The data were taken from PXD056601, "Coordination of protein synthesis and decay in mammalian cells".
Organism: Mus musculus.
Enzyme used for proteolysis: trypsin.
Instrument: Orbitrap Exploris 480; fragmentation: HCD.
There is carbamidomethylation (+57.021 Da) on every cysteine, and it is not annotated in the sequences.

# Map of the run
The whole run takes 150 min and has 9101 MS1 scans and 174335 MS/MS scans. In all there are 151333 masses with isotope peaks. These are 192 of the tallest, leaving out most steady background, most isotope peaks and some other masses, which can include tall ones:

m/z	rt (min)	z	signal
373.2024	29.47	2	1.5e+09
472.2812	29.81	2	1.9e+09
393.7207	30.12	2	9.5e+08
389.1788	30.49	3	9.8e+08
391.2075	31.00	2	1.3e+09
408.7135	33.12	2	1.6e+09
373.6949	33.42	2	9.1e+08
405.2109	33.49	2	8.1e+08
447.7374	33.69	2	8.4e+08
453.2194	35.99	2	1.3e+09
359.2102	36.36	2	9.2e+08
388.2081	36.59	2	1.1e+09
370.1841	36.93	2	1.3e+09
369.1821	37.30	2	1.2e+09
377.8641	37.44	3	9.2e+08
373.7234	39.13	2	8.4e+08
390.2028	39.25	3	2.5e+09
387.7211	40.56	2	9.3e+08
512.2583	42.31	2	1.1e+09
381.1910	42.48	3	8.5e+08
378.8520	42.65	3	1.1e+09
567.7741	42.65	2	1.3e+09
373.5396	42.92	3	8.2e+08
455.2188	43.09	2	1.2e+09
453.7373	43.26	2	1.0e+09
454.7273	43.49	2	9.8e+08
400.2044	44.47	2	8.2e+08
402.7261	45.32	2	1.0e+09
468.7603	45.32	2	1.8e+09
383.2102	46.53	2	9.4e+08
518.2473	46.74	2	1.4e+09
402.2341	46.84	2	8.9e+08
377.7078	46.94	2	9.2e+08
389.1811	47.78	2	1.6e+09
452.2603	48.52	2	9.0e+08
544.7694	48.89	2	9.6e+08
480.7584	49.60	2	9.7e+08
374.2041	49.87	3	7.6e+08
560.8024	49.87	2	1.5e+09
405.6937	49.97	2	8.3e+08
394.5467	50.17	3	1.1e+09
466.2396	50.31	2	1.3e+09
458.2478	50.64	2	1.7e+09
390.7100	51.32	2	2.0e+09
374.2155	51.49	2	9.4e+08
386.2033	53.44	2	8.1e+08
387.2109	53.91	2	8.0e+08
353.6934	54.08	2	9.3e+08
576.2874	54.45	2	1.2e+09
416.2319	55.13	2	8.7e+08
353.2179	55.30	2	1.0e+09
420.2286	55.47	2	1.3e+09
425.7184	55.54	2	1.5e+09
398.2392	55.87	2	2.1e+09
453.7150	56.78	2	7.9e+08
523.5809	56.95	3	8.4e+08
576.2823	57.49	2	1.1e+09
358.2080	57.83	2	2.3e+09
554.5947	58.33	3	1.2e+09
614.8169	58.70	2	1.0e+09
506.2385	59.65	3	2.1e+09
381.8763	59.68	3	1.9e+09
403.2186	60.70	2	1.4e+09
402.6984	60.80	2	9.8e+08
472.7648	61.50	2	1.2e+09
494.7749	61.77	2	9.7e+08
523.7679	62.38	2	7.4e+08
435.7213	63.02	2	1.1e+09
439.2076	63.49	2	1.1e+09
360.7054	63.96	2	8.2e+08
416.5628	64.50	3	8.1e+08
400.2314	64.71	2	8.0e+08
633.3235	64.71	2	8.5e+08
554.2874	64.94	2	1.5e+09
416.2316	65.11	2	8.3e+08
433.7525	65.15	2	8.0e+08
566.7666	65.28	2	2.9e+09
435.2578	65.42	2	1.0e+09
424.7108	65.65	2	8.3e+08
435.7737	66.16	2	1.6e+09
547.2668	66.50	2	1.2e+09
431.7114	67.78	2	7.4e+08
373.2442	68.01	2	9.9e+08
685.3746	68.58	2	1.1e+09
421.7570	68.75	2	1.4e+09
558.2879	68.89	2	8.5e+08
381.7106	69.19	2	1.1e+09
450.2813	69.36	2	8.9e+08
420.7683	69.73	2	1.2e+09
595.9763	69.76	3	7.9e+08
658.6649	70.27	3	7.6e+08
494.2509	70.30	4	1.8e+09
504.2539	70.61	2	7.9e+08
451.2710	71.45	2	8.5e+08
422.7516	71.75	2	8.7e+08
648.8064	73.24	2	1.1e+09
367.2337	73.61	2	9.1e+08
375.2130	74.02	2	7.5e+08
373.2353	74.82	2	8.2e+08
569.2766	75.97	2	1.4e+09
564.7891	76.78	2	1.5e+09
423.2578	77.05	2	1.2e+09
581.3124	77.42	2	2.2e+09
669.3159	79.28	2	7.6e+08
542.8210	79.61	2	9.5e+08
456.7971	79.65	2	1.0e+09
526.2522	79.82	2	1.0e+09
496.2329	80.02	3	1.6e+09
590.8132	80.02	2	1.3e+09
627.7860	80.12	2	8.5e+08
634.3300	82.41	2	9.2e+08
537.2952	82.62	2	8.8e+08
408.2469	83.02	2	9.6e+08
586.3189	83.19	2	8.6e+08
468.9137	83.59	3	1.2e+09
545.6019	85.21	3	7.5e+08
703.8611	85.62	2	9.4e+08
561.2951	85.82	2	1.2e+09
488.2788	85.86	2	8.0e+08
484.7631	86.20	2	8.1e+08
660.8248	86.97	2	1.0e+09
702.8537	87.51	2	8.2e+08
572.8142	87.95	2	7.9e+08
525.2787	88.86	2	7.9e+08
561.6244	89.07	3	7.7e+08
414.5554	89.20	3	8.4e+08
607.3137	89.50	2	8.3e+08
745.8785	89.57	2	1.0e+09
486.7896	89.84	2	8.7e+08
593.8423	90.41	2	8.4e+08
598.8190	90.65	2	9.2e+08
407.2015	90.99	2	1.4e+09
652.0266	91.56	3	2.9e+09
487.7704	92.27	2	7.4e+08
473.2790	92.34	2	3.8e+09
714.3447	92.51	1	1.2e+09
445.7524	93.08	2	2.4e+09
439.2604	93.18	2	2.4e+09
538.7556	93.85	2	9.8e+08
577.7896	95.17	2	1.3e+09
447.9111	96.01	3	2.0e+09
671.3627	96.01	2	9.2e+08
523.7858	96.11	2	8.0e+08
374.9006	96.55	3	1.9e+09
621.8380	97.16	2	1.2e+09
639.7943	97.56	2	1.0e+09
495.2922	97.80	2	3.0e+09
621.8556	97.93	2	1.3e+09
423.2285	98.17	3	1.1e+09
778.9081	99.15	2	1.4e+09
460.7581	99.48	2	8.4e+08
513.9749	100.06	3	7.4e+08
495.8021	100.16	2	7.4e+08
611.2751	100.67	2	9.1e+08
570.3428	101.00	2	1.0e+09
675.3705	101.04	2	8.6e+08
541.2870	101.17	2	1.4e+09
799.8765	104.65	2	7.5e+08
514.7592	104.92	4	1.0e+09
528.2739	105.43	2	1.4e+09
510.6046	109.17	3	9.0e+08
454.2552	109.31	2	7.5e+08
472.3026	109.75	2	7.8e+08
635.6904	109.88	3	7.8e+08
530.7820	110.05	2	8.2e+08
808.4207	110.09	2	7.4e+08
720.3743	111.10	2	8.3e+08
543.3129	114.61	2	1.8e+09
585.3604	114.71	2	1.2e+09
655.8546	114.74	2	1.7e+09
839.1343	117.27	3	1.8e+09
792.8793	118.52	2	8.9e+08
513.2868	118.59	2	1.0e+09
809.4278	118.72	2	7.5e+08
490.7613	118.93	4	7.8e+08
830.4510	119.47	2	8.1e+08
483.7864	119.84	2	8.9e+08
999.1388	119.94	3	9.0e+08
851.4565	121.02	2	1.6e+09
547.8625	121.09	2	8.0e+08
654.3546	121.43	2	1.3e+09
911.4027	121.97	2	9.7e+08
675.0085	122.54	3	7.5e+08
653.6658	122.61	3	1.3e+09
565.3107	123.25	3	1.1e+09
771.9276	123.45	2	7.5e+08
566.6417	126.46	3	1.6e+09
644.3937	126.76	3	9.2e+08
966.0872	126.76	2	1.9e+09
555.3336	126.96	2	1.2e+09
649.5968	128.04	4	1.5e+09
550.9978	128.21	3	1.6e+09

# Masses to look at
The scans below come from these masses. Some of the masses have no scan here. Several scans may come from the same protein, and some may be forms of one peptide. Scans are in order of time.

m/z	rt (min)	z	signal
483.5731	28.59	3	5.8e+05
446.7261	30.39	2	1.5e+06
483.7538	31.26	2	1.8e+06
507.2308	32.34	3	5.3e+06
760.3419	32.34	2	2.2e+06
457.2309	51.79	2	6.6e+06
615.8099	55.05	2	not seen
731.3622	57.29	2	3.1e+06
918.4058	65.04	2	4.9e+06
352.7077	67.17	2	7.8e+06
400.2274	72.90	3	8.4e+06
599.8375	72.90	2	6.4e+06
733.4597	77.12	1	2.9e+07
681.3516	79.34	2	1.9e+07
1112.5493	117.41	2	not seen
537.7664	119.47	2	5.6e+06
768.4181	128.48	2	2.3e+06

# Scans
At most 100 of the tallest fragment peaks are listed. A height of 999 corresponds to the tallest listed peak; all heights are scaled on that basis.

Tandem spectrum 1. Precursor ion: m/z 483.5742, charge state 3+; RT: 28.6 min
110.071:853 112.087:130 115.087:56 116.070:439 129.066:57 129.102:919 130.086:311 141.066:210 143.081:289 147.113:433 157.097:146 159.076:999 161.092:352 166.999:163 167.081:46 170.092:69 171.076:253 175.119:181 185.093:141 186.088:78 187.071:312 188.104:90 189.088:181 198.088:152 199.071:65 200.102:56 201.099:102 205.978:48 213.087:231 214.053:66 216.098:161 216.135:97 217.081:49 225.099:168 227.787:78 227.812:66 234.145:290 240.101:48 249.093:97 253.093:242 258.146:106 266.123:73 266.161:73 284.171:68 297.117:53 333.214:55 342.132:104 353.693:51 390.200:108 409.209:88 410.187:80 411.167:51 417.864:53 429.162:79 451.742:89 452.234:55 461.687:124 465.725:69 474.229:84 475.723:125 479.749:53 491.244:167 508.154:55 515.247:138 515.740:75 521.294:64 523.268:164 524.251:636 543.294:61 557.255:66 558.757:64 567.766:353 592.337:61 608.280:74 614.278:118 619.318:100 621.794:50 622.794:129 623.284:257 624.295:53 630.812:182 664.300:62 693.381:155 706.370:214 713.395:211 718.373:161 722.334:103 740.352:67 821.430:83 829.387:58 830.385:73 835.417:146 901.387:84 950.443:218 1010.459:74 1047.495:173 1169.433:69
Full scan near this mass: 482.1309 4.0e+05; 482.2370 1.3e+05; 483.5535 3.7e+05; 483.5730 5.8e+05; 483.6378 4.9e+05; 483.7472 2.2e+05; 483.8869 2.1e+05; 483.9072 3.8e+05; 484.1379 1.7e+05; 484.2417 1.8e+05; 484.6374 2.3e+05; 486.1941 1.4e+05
Assignment: STSQSHQTASTVSK
Probability correct: 90%
Close rivals: none
Identified fragments:
147.113 → y1+
234.145 → y2+
333.214 → y3+
521.294 → y5+
592.337 → y6+
693.381 → y7+
821.430 → y8+
479.749 → y9++
523.268 → y10++
630.812 → y12++
189.088 → b2+
558.757 → b11++
608.280 → b12++
129.102 → y1-H2O+
130.086 → y1-NH3+
216.135 → y2-H2O+
171.076 → b2-H2O+
161.092 → a2+
110.071 → imm. H

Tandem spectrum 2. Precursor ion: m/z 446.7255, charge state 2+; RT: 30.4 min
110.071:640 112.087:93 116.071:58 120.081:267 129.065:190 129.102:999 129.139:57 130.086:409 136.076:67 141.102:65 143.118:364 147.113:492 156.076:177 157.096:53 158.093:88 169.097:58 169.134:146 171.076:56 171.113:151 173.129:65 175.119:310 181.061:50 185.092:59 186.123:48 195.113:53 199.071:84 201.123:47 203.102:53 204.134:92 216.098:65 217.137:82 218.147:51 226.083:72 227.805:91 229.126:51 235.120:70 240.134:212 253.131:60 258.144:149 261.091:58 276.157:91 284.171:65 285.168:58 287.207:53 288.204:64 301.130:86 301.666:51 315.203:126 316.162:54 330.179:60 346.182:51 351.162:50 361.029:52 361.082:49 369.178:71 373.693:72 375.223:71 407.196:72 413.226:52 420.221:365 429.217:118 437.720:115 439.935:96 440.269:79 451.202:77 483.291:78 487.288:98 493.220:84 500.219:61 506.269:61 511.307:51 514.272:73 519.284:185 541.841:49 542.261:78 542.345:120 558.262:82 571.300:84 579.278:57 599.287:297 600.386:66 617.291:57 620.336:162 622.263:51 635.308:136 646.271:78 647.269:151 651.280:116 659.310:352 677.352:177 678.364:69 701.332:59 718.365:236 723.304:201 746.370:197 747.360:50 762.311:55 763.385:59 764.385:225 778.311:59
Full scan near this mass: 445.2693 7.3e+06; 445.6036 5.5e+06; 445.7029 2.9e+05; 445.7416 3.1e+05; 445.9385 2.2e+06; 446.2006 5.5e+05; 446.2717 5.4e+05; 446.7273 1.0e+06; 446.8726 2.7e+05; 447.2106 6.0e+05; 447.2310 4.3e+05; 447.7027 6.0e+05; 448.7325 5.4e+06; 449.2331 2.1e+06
Assignment: GASGTVSSAR
Probability correct: 95%
Close rivals: none
Identified fragments:
175.119 → y1+
420.221 → y4+
519.284 → y5+
620.336 → y6+
677.352 → y7+
764.385 → y8+
129.065 → b2+
216.098 → b3+
158.093 → y1-NH3+
229.126 → y2-NH3+
316.162 → y3-NH3+
301.666 → y6-H2O++
330.179 → y7-H2O++
746.370 → y8-H2O+
747.360 → y8-NH3+
373.693 → y8-H2O++
542.261 → b7-H2O+
437.720 → precursor-H2O++
240.134 → int GTV-H2O
258.144 → int GTV
112.087 → imm. R-NH3
Probable second peptide in the scan: AVTEM[Oxidation]NGR (2+), giving b2+ 171.113, y3+ 346.182, y4+ 493.220, y5+ 622.263, y6+ 723.304

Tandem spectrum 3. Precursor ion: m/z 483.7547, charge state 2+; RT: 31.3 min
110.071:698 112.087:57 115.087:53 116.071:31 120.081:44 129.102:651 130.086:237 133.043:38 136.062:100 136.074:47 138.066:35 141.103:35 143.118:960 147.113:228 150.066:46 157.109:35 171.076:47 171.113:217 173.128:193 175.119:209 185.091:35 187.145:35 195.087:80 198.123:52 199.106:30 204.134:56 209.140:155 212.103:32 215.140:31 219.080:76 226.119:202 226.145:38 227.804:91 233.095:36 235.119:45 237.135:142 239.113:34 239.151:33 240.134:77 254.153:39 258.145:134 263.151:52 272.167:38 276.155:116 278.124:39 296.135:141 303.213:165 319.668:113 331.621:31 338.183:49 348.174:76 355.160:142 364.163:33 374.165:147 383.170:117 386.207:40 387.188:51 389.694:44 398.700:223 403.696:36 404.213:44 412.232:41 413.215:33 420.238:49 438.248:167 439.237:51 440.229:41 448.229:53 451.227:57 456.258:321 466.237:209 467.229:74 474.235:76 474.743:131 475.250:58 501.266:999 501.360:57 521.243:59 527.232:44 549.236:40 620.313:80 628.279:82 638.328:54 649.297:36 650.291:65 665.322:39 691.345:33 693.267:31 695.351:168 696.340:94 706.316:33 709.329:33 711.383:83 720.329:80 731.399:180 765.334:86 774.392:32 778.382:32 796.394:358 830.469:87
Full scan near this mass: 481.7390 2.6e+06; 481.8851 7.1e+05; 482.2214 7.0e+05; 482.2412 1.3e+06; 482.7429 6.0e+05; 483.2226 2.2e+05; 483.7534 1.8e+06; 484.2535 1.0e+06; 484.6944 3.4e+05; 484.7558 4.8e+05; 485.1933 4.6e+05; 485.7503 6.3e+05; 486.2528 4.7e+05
Assignment: GLTGHPQEK
Probability correct: 99%
Close rivals: none
Identified fragments:
147.113 → y1+
276.155 → y2+
404.213 → y3+
501.266 → y4+
638.328 → y5+
319.668 → y5++
695.351 → y6+
348.174 → y6++
796.394 → y7+
398.700 → y7++
171.113 → b2+
466.237 → b5+
691.345 → b7+
129.102 → y1-H2O+
130.086 → y1-NH3+
258.145 → y2-H2O+
386.207 → y3-H2O+
387.188 → y3-NH3+
620.313 → y5-H2O+
778.382 → y7-H2O+
389.694 → y7-H2O++
254.153 → b3-H2O+
448.229 → b5-H2O+
143.118 → a2+
438.248 → a5+
474.743 → precursor-H2O++
187.145 → int LT-CO
195.087 → int GH
198.123 → int PQ-CO
215.140 → int LT
226.119 → int PQ
235.119 → int HP
278.124 → int TGH-H2O
296.135 → int TGH
355.160 → int PQE
110.071 → imm. H

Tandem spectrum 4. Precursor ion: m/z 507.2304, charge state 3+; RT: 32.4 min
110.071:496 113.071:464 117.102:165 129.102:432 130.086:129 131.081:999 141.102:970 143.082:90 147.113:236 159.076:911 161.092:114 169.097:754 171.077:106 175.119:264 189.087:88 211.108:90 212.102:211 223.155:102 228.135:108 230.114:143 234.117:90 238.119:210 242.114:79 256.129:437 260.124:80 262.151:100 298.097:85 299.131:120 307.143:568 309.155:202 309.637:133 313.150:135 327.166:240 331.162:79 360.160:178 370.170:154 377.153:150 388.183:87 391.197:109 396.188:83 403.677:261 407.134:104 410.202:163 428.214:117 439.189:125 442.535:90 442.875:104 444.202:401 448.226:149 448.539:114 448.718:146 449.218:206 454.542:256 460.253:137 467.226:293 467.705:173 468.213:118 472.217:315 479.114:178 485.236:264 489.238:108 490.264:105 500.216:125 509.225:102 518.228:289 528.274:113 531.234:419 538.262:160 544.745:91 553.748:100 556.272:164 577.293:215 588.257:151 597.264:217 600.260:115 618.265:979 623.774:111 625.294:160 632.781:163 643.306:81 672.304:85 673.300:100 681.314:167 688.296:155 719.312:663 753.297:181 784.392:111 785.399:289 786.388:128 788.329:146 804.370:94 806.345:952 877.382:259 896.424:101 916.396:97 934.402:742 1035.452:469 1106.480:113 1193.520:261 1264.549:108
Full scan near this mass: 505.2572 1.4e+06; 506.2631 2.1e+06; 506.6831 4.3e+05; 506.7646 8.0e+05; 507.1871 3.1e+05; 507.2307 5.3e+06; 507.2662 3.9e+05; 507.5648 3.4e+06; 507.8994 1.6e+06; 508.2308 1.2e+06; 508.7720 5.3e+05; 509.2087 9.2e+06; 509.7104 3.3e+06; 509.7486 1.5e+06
Assignment: GTPASATGASTSSHCK
Probability correct: 99%
Close rivals: none
Identified fragments:
147.113 → y1+
307.143 → y2+
444.202 → y3+
531.234 → y4+
618.265 → y5+
309.637 → y5++
719.312 → y6+
360.160 → y6++
806.345 → y7+
403.677 → y7++
877.382 → y8+
934.402 → y9+
467.705 → y9++
1035.452 → y10+
518.228 → y10++
1106.480 → y11+
553.748 → y11++
1193.520 → y12+
597.264 → y12++
1264.549 → y13+
632.781 → y13++
681.314 → y14++
454.542 → y14+++
159.076 → b2+
256.129 → b3+
327.166 → b4+
485.236 → b6+
643.306 → b8+
129.102 → y1-H2O+
130.086 → y1-NH3+
600.260 → y5-H2O+
788.329 → y7-H2O+
916.396 → y9-H2O+
509.225 → y10-H2O++
544.745 → y11-H2O++
588.257 → y12-H2O++
623.774 → y13-H2O++
672.304 → y14-H2O++
238.119 → b3-H2O+
309.155 → b4-H2O+
396.188 → b5-H2O+
467.226 → b6-H2O+
625.294 → b8-H2O+
131.081 → a2+
228.135 → a3+
141.102 → int PA-CO
161.092 → int ST-CO
169.097 → int PA
171.077 → int ST-H2O
189.087 → int ST
212.102 → int ASA-H2O
230.114 → int ASA
242.114 → int SAT-H2O
260.124 → int SAT
298.097 → int HC
331.162 → int ASAT
428.214 → int PASAT
110.071 → imm. H

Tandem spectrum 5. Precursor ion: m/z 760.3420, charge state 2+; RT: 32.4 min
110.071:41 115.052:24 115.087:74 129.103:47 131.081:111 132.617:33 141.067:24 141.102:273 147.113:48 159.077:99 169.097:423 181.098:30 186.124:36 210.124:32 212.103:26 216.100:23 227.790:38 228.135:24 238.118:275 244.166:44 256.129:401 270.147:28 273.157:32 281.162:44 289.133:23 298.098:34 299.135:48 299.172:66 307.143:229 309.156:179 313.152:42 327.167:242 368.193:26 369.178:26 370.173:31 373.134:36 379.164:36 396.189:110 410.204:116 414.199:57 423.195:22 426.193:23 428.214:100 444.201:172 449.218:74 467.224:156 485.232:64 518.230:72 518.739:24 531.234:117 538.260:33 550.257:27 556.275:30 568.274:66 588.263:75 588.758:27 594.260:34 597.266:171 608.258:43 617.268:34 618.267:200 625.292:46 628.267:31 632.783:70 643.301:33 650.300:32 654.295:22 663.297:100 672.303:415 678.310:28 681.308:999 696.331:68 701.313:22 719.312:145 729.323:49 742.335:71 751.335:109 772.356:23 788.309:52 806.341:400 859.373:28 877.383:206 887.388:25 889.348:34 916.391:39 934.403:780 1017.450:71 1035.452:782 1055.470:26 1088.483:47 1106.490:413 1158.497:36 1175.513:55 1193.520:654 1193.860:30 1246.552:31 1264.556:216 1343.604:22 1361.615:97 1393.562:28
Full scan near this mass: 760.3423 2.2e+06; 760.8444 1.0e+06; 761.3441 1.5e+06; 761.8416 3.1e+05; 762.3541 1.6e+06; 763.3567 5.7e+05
Same neutral mass as scan 4, at another charge and at about the same time. The peaks in common include scan 4's y10+, y10++, y11+, y12+, y12++, y13+, y13++ and y14++.
Assignment: GTPASATGASTSSHCK
Probability correct: 99%
Close rivals: none
Identified fragments:
147.113 → y1+
307.143 → y2+
444.201 → y3+
531.234 → y4+
618.267 → y5+
719.312 → y6+
806.341 → y7+
877.383 → y8+
934.403 → y9+
1035.452 → y10+
518.230 → y10++
1106.490 → y11+
1193.520 → y12+
597.266 → y12++
1264.556 → y13+
632.783 → y13++
1361.615 → y14+
681.308 → y14++
159.077 → b2+
256.129 → b3+
327.167 → b4+
414.199 → b5+
485.232 → b6+
643.301 → b8+
129.103 → y1-H2O+
289.133 → y2-H2O+
426.193 → y3-H2O+
859.373 → y8-H2O+
916.391 → y9-H2O+
1017.450 → y10-H2O+
1088.483 → y11-H2O+
1175.513 → y12-H2O+
588.263 → y12-H2O++
588.758 → y12-NH3++
1246.552 → y13-H2O+
1343.604 → y14-H2O+
672.303 → y14-H2O++
141.067 → b2-H2O+
238.118 → b3-H2O+
309.156 → b4-H2O+
396.189 → b5-H2O+
467.224 → b6-H2O+
568.274 → b7-H2O+
625.292 → b8-H2O+
696.331 → b9-H2O+
131.081 → a2+
228.135 → a3+
299.172 → a4+
751.335 → precursor-H2O++
141.102 → int PA-CO
169.097 → int PA
216.100 → int GAS
270.147 → int TPA
298.098 → int HC
428.214 → int PASAT
110.071 → imm. H

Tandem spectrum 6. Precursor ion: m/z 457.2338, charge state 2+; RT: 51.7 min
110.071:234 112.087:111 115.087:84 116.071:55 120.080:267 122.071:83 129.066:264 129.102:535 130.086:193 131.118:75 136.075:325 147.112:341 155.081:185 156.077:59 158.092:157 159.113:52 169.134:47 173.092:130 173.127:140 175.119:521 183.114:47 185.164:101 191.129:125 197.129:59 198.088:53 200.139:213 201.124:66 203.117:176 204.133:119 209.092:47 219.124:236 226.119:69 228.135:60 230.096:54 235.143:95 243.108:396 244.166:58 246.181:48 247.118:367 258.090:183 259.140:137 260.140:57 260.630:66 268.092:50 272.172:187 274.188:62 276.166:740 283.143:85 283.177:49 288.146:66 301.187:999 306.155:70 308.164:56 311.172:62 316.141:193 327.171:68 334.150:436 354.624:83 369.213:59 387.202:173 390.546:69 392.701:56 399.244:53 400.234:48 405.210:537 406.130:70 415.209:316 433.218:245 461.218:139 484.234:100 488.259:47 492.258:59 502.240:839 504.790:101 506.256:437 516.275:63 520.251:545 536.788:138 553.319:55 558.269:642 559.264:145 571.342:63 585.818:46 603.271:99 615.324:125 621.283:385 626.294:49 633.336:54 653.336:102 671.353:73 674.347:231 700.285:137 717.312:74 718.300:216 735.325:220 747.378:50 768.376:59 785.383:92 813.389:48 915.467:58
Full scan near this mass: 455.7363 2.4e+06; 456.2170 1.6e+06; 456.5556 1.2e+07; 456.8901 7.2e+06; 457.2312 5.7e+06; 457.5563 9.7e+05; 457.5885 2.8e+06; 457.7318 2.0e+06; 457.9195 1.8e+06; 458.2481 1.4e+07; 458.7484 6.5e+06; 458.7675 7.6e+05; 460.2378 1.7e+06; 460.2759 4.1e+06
Assignment: GANLPCPGK
Probability correct: 90%
Close rivals: none
Identified fragments:
147.112 → y1+
204.133 → y2+
301.187 → y3+
461.218 → y4+
558.269 → y5+
671.353 → y6+
129.066 → b2+
243.108 → b3+
129.102 → y1-H2O+
130.086 → y1-NH3+
283.177 → y3-H2O+
768.376 → y7-NH3+

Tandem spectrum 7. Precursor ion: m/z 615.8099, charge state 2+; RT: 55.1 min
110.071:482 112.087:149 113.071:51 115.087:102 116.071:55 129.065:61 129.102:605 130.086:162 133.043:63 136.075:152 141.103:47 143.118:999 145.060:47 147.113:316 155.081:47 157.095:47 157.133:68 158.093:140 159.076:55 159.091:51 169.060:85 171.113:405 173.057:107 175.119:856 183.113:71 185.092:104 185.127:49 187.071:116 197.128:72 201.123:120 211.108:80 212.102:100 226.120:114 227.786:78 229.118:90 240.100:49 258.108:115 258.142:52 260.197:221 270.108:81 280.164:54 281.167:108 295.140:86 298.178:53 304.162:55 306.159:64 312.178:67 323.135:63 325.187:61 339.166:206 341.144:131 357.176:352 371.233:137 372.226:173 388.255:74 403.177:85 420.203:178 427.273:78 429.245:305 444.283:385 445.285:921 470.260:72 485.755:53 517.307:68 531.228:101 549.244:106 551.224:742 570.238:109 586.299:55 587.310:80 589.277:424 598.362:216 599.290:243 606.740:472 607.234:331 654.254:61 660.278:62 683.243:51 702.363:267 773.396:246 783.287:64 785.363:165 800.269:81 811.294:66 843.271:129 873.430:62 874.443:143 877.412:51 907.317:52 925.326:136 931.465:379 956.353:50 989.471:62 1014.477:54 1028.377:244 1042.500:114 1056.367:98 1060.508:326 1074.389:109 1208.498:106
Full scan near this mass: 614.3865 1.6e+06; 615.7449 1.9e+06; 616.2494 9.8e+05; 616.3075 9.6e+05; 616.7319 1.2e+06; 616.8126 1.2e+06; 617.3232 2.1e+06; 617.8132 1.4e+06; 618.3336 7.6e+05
Assignment: AVEGTALCGPQK
Probability correct: 99%
Close rivals: none
Identified fragments:
147.113 → y1+
372.226 → y3+
429.245 → y4+
589.277 → y5+
702.363 → y6+
773.396 → y7+
874.443 → y8+
931.465 → y9+
1060.508 → y10+
171.113 → b2+
357.176 → b4+
129.102 → y1-H2O+
130.086 → y1-NH3+
258.142 → y2-NH3+
1042.500 → y10-H2O+
339.166 → b4-H2O+
143.118 → a2+
133.043 → imm. C(cam)

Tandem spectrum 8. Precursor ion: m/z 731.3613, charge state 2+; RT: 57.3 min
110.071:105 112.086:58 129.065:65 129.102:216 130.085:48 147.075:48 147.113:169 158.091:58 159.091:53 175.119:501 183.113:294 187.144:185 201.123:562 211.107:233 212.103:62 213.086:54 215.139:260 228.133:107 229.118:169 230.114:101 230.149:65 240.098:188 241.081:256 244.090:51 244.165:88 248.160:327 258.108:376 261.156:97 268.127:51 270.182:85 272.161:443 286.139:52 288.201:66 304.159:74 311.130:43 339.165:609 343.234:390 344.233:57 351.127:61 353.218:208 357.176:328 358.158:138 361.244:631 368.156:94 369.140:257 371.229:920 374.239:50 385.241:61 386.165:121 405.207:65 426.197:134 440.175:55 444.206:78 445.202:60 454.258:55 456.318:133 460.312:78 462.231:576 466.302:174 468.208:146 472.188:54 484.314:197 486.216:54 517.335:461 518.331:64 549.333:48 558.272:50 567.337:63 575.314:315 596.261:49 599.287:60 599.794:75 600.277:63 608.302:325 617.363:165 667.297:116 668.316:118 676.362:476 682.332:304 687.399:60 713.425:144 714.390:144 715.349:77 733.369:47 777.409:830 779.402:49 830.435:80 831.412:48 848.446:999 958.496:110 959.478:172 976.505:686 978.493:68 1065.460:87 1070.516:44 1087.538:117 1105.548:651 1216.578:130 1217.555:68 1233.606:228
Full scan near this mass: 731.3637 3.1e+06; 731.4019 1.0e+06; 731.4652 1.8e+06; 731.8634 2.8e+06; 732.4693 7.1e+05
Assignment: EVQEQATTLGTER
Probability correct: 99%
Close rivals: none
Identified fragments:
175.119 → y1+
304.159 → y2+
405.207 → y3+
462.231 → y4+
575.314 → y5+
676.362 → y6+
777.409 → y7+
848.446 → y8+
976.505 → y9+
1105.548 → y10+
1233.606 → y11+
229.118 → b2+
357.176 → b3+
486.216 → b4+
158.091 → y1-NH3+
445.202 → y4-NH3+
830.435 → y8-H2O+
831.412 → y8-NH3+
958.496 → y9-H2O+
959.478 → y9-NH3+
1087.538 → y10-H2O+
1216.578 → y11-NH3+
608.302 → y11-H2O++
211.107 → b2-H2O+
339.165 → b3-H2O+
468.208 → b4-H2O+
596.261 → b5-H2O+
667.297 → b6-H2O+
201.123 → a2+
187.144 → int TL-CO
215.139 → int TL
228.133 → int VQ
230.114 → int QE-CO
240.098 → int QE-H2O
258.108 → int QE
272.161 → int TLG
368.156 → int QEQ-H2O
386.165 → int QEQ
112.086 → imm. R-NH3

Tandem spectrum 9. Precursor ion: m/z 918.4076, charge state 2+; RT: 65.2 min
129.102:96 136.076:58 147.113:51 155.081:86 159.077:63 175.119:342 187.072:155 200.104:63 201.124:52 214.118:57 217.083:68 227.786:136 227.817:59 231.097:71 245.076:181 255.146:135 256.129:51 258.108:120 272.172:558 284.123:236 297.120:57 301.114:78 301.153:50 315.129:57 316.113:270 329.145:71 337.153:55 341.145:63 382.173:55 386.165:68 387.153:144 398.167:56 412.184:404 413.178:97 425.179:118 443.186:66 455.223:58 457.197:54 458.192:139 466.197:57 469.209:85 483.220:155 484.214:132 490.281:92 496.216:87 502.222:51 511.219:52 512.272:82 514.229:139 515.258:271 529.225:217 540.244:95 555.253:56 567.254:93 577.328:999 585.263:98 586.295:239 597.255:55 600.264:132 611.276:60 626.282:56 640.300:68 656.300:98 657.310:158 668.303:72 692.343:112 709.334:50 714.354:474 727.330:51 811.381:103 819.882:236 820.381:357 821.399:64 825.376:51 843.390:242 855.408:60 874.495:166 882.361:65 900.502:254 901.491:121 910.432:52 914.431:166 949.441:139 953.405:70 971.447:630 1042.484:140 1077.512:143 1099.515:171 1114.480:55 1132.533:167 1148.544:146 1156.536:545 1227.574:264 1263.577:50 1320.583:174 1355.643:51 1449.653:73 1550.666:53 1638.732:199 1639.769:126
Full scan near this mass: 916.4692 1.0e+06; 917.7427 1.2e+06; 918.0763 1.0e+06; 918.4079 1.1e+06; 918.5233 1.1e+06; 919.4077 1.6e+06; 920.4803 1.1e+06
Assignment: GEVTEGDAQEQDSPAFR
Probability correct: 90%
Close rivals: none
Identified fragments:
175.119 → y1+
490.281 → y4+
692.343 → y6+
820.381 → y7+
949.441 → y8+
1077.512 → y9+
1148.544 → y10+
1263.577 → y11+
1320.583 → y12+
1550.666 → y14+
825.376 → y15++
187.072 → b2+
159.077 → a2+

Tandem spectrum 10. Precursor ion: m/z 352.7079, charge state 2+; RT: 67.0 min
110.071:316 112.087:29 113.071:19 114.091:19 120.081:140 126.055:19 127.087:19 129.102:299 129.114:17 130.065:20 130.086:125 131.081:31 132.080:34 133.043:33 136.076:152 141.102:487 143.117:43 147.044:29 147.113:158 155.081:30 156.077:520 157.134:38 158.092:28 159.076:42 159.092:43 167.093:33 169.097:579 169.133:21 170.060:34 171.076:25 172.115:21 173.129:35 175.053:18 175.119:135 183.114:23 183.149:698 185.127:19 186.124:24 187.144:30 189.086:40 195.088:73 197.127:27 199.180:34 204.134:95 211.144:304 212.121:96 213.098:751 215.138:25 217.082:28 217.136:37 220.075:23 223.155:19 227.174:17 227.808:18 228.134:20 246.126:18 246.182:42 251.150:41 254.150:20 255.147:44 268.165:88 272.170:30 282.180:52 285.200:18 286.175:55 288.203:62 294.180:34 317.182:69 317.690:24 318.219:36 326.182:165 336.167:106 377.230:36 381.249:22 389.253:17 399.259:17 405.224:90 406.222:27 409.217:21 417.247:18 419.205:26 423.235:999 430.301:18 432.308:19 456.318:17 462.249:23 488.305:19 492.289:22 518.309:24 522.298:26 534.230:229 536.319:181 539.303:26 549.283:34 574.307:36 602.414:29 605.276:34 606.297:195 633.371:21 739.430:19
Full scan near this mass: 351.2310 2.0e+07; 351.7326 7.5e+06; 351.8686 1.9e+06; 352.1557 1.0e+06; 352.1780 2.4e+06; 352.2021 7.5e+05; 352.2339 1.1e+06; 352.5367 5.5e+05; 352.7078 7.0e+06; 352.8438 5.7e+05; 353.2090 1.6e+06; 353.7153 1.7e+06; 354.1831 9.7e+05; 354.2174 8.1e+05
Assignment: no peptide assigned

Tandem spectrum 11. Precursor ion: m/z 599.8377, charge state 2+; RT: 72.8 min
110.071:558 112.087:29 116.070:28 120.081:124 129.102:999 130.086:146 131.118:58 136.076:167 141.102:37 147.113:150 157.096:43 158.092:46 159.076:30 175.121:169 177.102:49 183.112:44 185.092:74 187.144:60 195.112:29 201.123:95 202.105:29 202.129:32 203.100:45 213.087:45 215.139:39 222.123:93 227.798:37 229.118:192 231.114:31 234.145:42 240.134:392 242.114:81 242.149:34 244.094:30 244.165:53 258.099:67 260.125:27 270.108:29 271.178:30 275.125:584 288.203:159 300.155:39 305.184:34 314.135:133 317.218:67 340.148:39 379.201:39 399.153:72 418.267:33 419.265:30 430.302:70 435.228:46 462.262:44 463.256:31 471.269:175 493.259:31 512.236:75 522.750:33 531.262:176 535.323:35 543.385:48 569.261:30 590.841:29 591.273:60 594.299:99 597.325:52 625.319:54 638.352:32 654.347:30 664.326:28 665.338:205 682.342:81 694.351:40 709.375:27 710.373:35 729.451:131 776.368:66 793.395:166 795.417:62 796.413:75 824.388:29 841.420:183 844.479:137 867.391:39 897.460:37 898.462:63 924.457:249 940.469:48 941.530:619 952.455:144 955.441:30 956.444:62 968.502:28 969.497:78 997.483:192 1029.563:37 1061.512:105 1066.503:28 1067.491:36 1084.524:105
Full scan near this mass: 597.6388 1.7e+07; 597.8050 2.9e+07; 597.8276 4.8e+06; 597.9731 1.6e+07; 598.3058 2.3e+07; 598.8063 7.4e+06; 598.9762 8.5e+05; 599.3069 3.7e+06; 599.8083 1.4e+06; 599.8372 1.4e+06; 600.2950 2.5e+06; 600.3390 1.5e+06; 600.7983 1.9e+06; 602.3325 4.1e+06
Assignment: EKPDGELLGIK
Probability correct: 99%
Close rivals: none
Identified fragments:
147.113 → y1+
317.218 → y3+
430.302 → y4+
543.385 → y5+
729.451 → y7+
844.479 → y8+
941.530 → y9+
471.269 → y9++
129.102 → y1-H2O+
130.086 → y1-NH3+
462.262 → y9-H2O++
240.134 → b2-H2O+
270.108 → int PDG
300.155 → int GEL
399.153 → int PDGE
512.236 → int PDGEL
625.319 → int PDGELL
Probable second peptide in the scan: TTGFQATNFGR (2+), giving b3+ 260.125, y5+ 594.299, y6+ 665.338, y7+ 793.395, y8+ 940.469, y9+ 997.483

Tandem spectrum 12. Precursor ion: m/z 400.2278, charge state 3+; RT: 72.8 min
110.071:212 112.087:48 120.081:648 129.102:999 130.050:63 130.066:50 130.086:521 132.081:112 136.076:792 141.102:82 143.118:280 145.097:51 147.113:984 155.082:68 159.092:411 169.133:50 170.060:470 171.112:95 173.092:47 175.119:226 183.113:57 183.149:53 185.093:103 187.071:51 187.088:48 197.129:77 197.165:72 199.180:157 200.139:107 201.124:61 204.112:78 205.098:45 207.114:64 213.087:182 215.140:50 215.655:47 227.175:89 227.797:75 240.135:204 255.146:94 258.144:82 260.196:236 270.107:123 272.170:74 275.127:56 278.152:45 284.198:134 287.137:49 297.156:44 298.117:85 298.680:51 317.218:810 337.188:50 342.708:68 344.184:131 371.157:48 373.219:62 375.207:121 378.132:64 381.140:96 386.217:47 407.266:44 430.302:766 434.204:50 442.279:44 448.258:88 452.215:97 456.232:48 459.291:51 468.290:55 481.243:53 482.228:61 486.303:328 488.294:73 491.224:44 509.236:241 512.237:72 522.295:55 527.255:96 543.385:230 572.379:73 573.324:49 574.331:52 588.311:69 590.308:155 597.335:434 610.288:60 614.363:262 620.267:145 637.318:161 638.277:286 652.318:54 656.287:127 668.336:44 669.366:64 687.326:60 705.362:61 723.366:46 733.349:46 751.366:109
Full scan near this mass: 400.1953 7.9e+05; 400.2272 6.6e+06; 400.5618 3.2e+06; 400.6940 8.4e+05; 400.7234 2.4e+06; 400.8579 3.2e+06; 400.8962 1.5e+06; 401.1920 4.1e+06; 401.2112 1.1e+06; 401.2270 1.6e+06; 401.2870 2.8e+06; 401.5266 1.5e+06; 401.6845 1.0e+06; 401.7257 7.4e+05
Same neutral mass as scan 11, in a different charge state and at about the same time. Recurring here: scan 11's y1+, y3+, y4+ and y5+.
Assignment: EKPDGELLGIK
Probability correct: 99%
Close rivals: none
Identified fragments:
147.113 → y1+
260.196 → y2+
317.218 → y3+
430.302 → y4+
215.655 → y4++
543.385 → y5+
258.144 → b2+
656.287 → b6+
129.102 → y1-H2O+
130.086 → y1-NH3+
240.135 → b2-H2O+
337.188 → b3-H2O+
452.215 → b4-H2O+
509.236 → b5-H2O+
638.277 → b6-H2O+
751.366 → b7-H2O+
270.107 → int PDG
284.198 → int LLG
512.237 → int PDGEL

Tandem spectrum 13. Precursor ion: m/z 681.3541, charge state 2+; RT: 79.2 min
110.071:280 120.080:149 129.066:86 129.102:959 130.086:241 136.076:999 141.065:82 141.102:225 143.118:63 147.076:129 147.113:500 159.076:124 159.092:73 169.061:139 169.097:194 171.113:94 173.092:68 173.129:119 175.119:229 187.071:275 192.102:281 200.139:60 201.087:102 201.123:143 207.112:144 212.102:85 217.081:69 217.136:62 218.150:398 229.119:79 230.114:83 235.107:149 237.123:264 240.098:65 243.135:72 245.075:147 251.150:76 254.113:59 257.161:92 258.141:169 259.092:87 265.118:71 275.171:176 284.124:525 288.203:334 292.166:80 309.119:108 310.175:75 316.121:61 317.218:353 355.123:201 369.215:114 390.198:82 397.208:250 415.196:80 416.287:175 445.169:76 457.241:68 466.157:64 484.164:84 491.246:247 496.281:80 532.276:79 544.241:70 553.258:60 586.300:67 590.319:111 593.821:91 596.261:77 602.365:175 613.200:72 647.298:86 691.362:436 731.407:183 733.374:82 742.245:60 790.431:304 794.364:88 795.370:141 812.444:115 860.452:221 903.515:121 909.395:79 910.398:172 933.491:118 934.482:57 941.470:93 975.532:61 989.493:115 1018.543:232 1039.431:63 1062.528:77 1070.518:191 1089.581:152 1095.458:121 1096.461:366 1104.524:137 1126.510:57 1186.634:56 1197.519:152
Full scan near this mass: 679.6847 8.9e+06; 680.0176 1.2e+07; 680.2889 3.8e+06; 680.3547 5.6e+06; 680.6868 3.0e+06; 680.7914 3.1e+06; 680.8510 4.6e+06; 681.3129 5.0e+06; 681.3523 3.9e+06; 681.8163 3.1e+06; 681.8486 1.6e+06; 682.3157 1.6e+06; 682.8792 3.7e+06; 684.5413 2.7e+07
Assignment: unidentified
Several fragments fit a peptide of similar m/z: YTGEDFDEDLR (2+), giving y1+ 175.119, b2+ 265.118, y2+ 288.203, y4+ 532.276, y5+ 647.298, y6+ 794.364, y7+ 909.395, y9+ 1095.458

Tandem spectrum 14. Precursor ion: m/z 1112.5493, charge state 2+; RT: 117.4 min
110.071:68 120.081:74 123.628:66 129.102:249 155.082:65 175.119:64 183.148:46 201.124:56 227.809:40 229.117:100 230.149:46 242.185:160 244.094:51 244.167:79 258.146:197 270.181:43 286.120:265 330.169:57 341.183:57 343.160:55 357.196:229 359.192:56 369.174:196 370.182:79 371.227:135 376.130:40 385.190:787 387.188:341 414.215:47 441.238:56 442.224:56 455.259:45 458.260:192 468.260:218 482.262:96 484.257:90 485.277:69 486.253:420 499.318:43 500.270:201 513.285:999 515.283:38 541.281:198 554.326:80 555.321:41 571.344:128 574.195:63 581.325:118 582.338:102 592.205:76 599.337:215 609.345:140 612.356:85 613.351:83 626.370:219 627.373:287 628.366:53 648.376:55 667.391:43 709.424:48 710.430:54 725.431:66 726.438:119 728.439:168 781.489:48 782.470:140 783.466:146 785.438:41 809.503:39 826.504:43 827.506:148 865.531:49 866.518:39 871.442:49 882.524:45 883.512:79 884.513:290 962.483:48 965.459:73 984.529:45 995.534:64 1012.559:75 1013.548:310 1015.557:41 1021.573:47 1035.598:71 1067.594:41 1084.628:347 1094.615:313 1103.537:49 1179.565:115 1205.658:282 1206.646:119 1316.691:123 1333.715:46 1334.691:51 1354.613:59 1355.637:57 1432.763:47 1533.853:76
Assignment: CTNSEVTVQPSPYLSFGLPK
Probability correct: 90%
Close rivals: none
Identified fragments:
244.167 → y2+
648.376 → y6+
1021.573 → y9+
1205.658 → y11+
1333.715 → y12+
1533.853 → y14+
376.130 → b3+
592.205 → b5+
129.102 → y1-H2O+
1316.691 → y12-NH3+
574.195 → b5-H2O+
1103.537 → precursor-H2O++
120.081 → imm. F

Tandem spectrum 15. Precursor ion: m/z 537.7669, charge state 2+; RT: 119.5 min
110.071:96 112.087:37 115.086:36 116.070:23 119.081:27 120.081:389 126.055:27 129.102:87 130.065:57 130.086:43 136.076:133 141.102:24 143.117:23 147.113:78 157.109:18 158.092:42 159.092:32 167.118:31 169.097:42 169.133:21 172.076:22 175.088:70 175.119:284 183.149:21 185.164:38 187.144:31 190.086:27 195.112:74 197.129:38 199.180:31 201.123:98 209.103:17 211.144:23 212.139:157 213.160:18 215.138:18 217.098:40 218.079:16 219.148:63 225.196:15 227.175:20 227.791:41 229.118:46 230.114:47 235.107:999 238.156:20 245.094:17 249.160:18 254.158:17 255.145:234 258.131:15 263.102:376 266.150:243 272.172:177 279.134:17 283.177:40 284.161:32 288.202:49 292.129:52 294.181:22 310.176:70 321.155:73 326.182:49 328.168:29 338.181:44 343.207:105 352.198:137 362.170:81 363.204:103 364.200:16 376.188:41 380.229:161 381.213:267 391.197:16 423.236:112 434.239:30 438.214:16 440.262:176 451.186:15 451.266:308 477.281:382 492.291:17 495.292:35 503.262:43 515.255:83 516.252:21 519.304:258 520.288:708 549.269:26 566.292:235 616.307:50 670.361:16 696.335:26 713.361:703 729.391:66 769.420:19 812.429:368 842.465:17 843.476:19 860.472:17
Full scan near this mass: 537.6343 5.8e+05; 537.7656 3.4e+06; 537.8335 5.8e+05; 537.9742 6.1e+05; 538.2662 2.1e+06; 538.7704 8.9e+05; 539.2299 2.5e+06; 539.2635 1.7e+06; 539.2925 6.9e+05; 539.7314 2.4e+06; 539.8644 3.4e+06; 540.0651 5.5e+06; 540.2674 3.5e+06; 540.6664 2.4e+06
Assignment: DFVFDIYR
Probability correct: 99%
Close rivals: none
Identified fragments:
175.119 → y1+
338.181 → y2+
451.266 → y3+
566.292 → y4+
713.361 → y5+
812.429 → y6+
263.102 → b2+
362.170 → b3+
157.109 → y1-H2O+
158.092 → y1-NH3+
321.155 → y2-NH3+
434.239 → y3-NH3+
549.269 → y4-NH3+
696.335 → y5-NH3+
245.094 → b2-H2O+
235.107 → a2+
201.123 → int DI-CO
229.118 → int DI
376.188 → int FDI
112.087 → imm. R-NH3
120.081 → imm. F
136.076 → imm. Y

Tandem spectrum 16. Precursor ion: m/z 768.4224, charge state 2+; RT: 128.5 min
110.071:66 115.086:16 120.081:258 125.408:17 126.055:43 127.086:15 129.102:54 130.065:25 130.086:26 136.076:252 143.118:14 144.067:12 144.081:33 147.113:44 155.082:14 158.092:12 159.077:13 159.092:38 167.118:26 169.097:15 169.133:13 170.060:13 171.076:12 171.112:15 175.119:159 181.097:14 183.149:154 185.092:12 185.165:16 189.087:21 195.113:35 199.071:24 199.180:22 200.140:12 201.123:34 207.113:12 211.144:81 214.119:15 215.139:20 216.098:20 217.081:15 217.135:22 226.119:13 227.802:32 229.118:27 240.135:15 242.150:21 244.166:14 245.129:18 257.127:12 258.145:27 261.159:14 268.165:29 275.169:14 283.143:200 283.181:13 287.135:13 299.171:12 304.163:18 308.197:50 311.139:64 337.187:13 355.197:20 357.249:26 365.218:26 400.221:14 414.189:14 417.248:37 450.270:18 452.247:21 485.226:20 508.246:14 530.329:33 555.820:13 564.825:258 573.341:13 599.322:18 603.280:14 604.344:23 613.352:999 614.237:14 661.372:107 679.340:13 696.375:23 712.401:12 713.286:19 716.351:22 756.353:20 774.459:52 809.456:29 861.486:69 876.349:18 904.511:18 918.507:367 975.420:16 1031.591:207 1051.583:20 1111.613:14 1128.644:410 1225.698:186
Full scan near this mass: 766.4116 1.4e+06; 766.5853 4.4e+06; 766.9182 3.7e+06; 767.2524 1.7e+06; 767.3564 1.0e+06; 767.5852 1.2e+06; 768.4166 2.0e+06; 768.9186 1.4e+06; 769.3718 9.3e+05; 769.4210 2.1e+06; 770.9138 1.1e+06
Assignment: YFPPLGSIMILER
Probability correct: 90%
Close rivals: none
Identified fragments:
175.119 → y1+
304.163 → y2+
417.248 → y3+
530.329 → y4+
661.372 → y5+
774.459 → y6+
861.486 → y7+
918.507 → y8+
1031.591 → y9+
1128.644 → y10+
564.825 → y10++
1225.698 → y11+
613.352 → y11++
311.139 → b2+
158.092 → y1-NH3+
287.135 → y2-NH3+
400.221 → y3-NH3+
1111.613 → y10-NH3+
555.820 → y10-H2O++
604.344 → y11-H2O++
283.143 → a2+
143.118 → int LG-CO
167.118 → int PP-CO
171.112 → int LG
183.149 → int PL-CO
195.113 → int PP
201.123 → int SI
211.144 → int PL
217.135 → int FP-CO
240.135 → int LGS-H2O
245.129 → int FP
258.145 → int LGS
268.165 → int PLG
308.197 → int PPL
355.197 → int PLGS
365.218 → int PPLG
452.247 → int PPLGS
599.322 → int PLGSIM
120.081 → imm. F
136.076 → imm. Y

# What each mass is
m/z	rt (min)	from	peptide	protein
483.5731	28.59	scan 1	STSQSHQTASTVSK	Agfg1
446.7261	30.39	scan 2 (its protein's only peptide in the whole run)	GASGTVSSAR	Ripk2 (rests on one peptide)
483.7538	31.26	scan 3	GLTGHPQEK	Rnf25
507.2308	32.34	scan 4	GTPASATGASTSSHCK	Tcof1
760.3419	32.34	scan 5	GTPASATGASTSSHCK	Tcof1
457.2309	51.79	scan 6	GANLPCPGK	Tcof1
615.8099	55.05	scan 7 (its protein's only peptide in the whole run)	AVEGTALCGPQK	Mettl15 (rests on one peptide)
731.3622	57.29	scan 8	EVQEQATTLGTER	Kifc1
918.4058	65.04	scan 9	GEVTEGDAQEQDSPAFR	Cdc123
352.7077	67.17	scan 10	unknown	-
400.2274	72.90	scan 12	EKPDGELLGIK	Tcof1
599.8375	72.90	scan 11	EKPDGELLGIK	Tcof1
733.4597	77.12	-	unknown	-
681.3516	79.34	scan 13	unknown	-
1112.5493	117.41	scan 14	CTNSEVTVQPSPYLSFGLPK	Cdc123
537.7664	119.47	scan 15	DFVFDIYR	Cdc123
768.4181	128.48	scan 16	YFPPLGSIMILER	Nol9

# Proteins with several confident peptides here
- Scans 4, 5, 6, 11 and 12: 3 peptides of Treacle protein (Tcof1, O08784). These scans cover residues 460-468, 566-581 and 1250-1260 of its 1320 residues.
- Scans 9, 14 and 15: 3 peptides of Translation initiation factor eIF2 assembly protein (Cdc123, Q8CII2). These scans cover residues 229-236 and 272-308 of its 336 residues.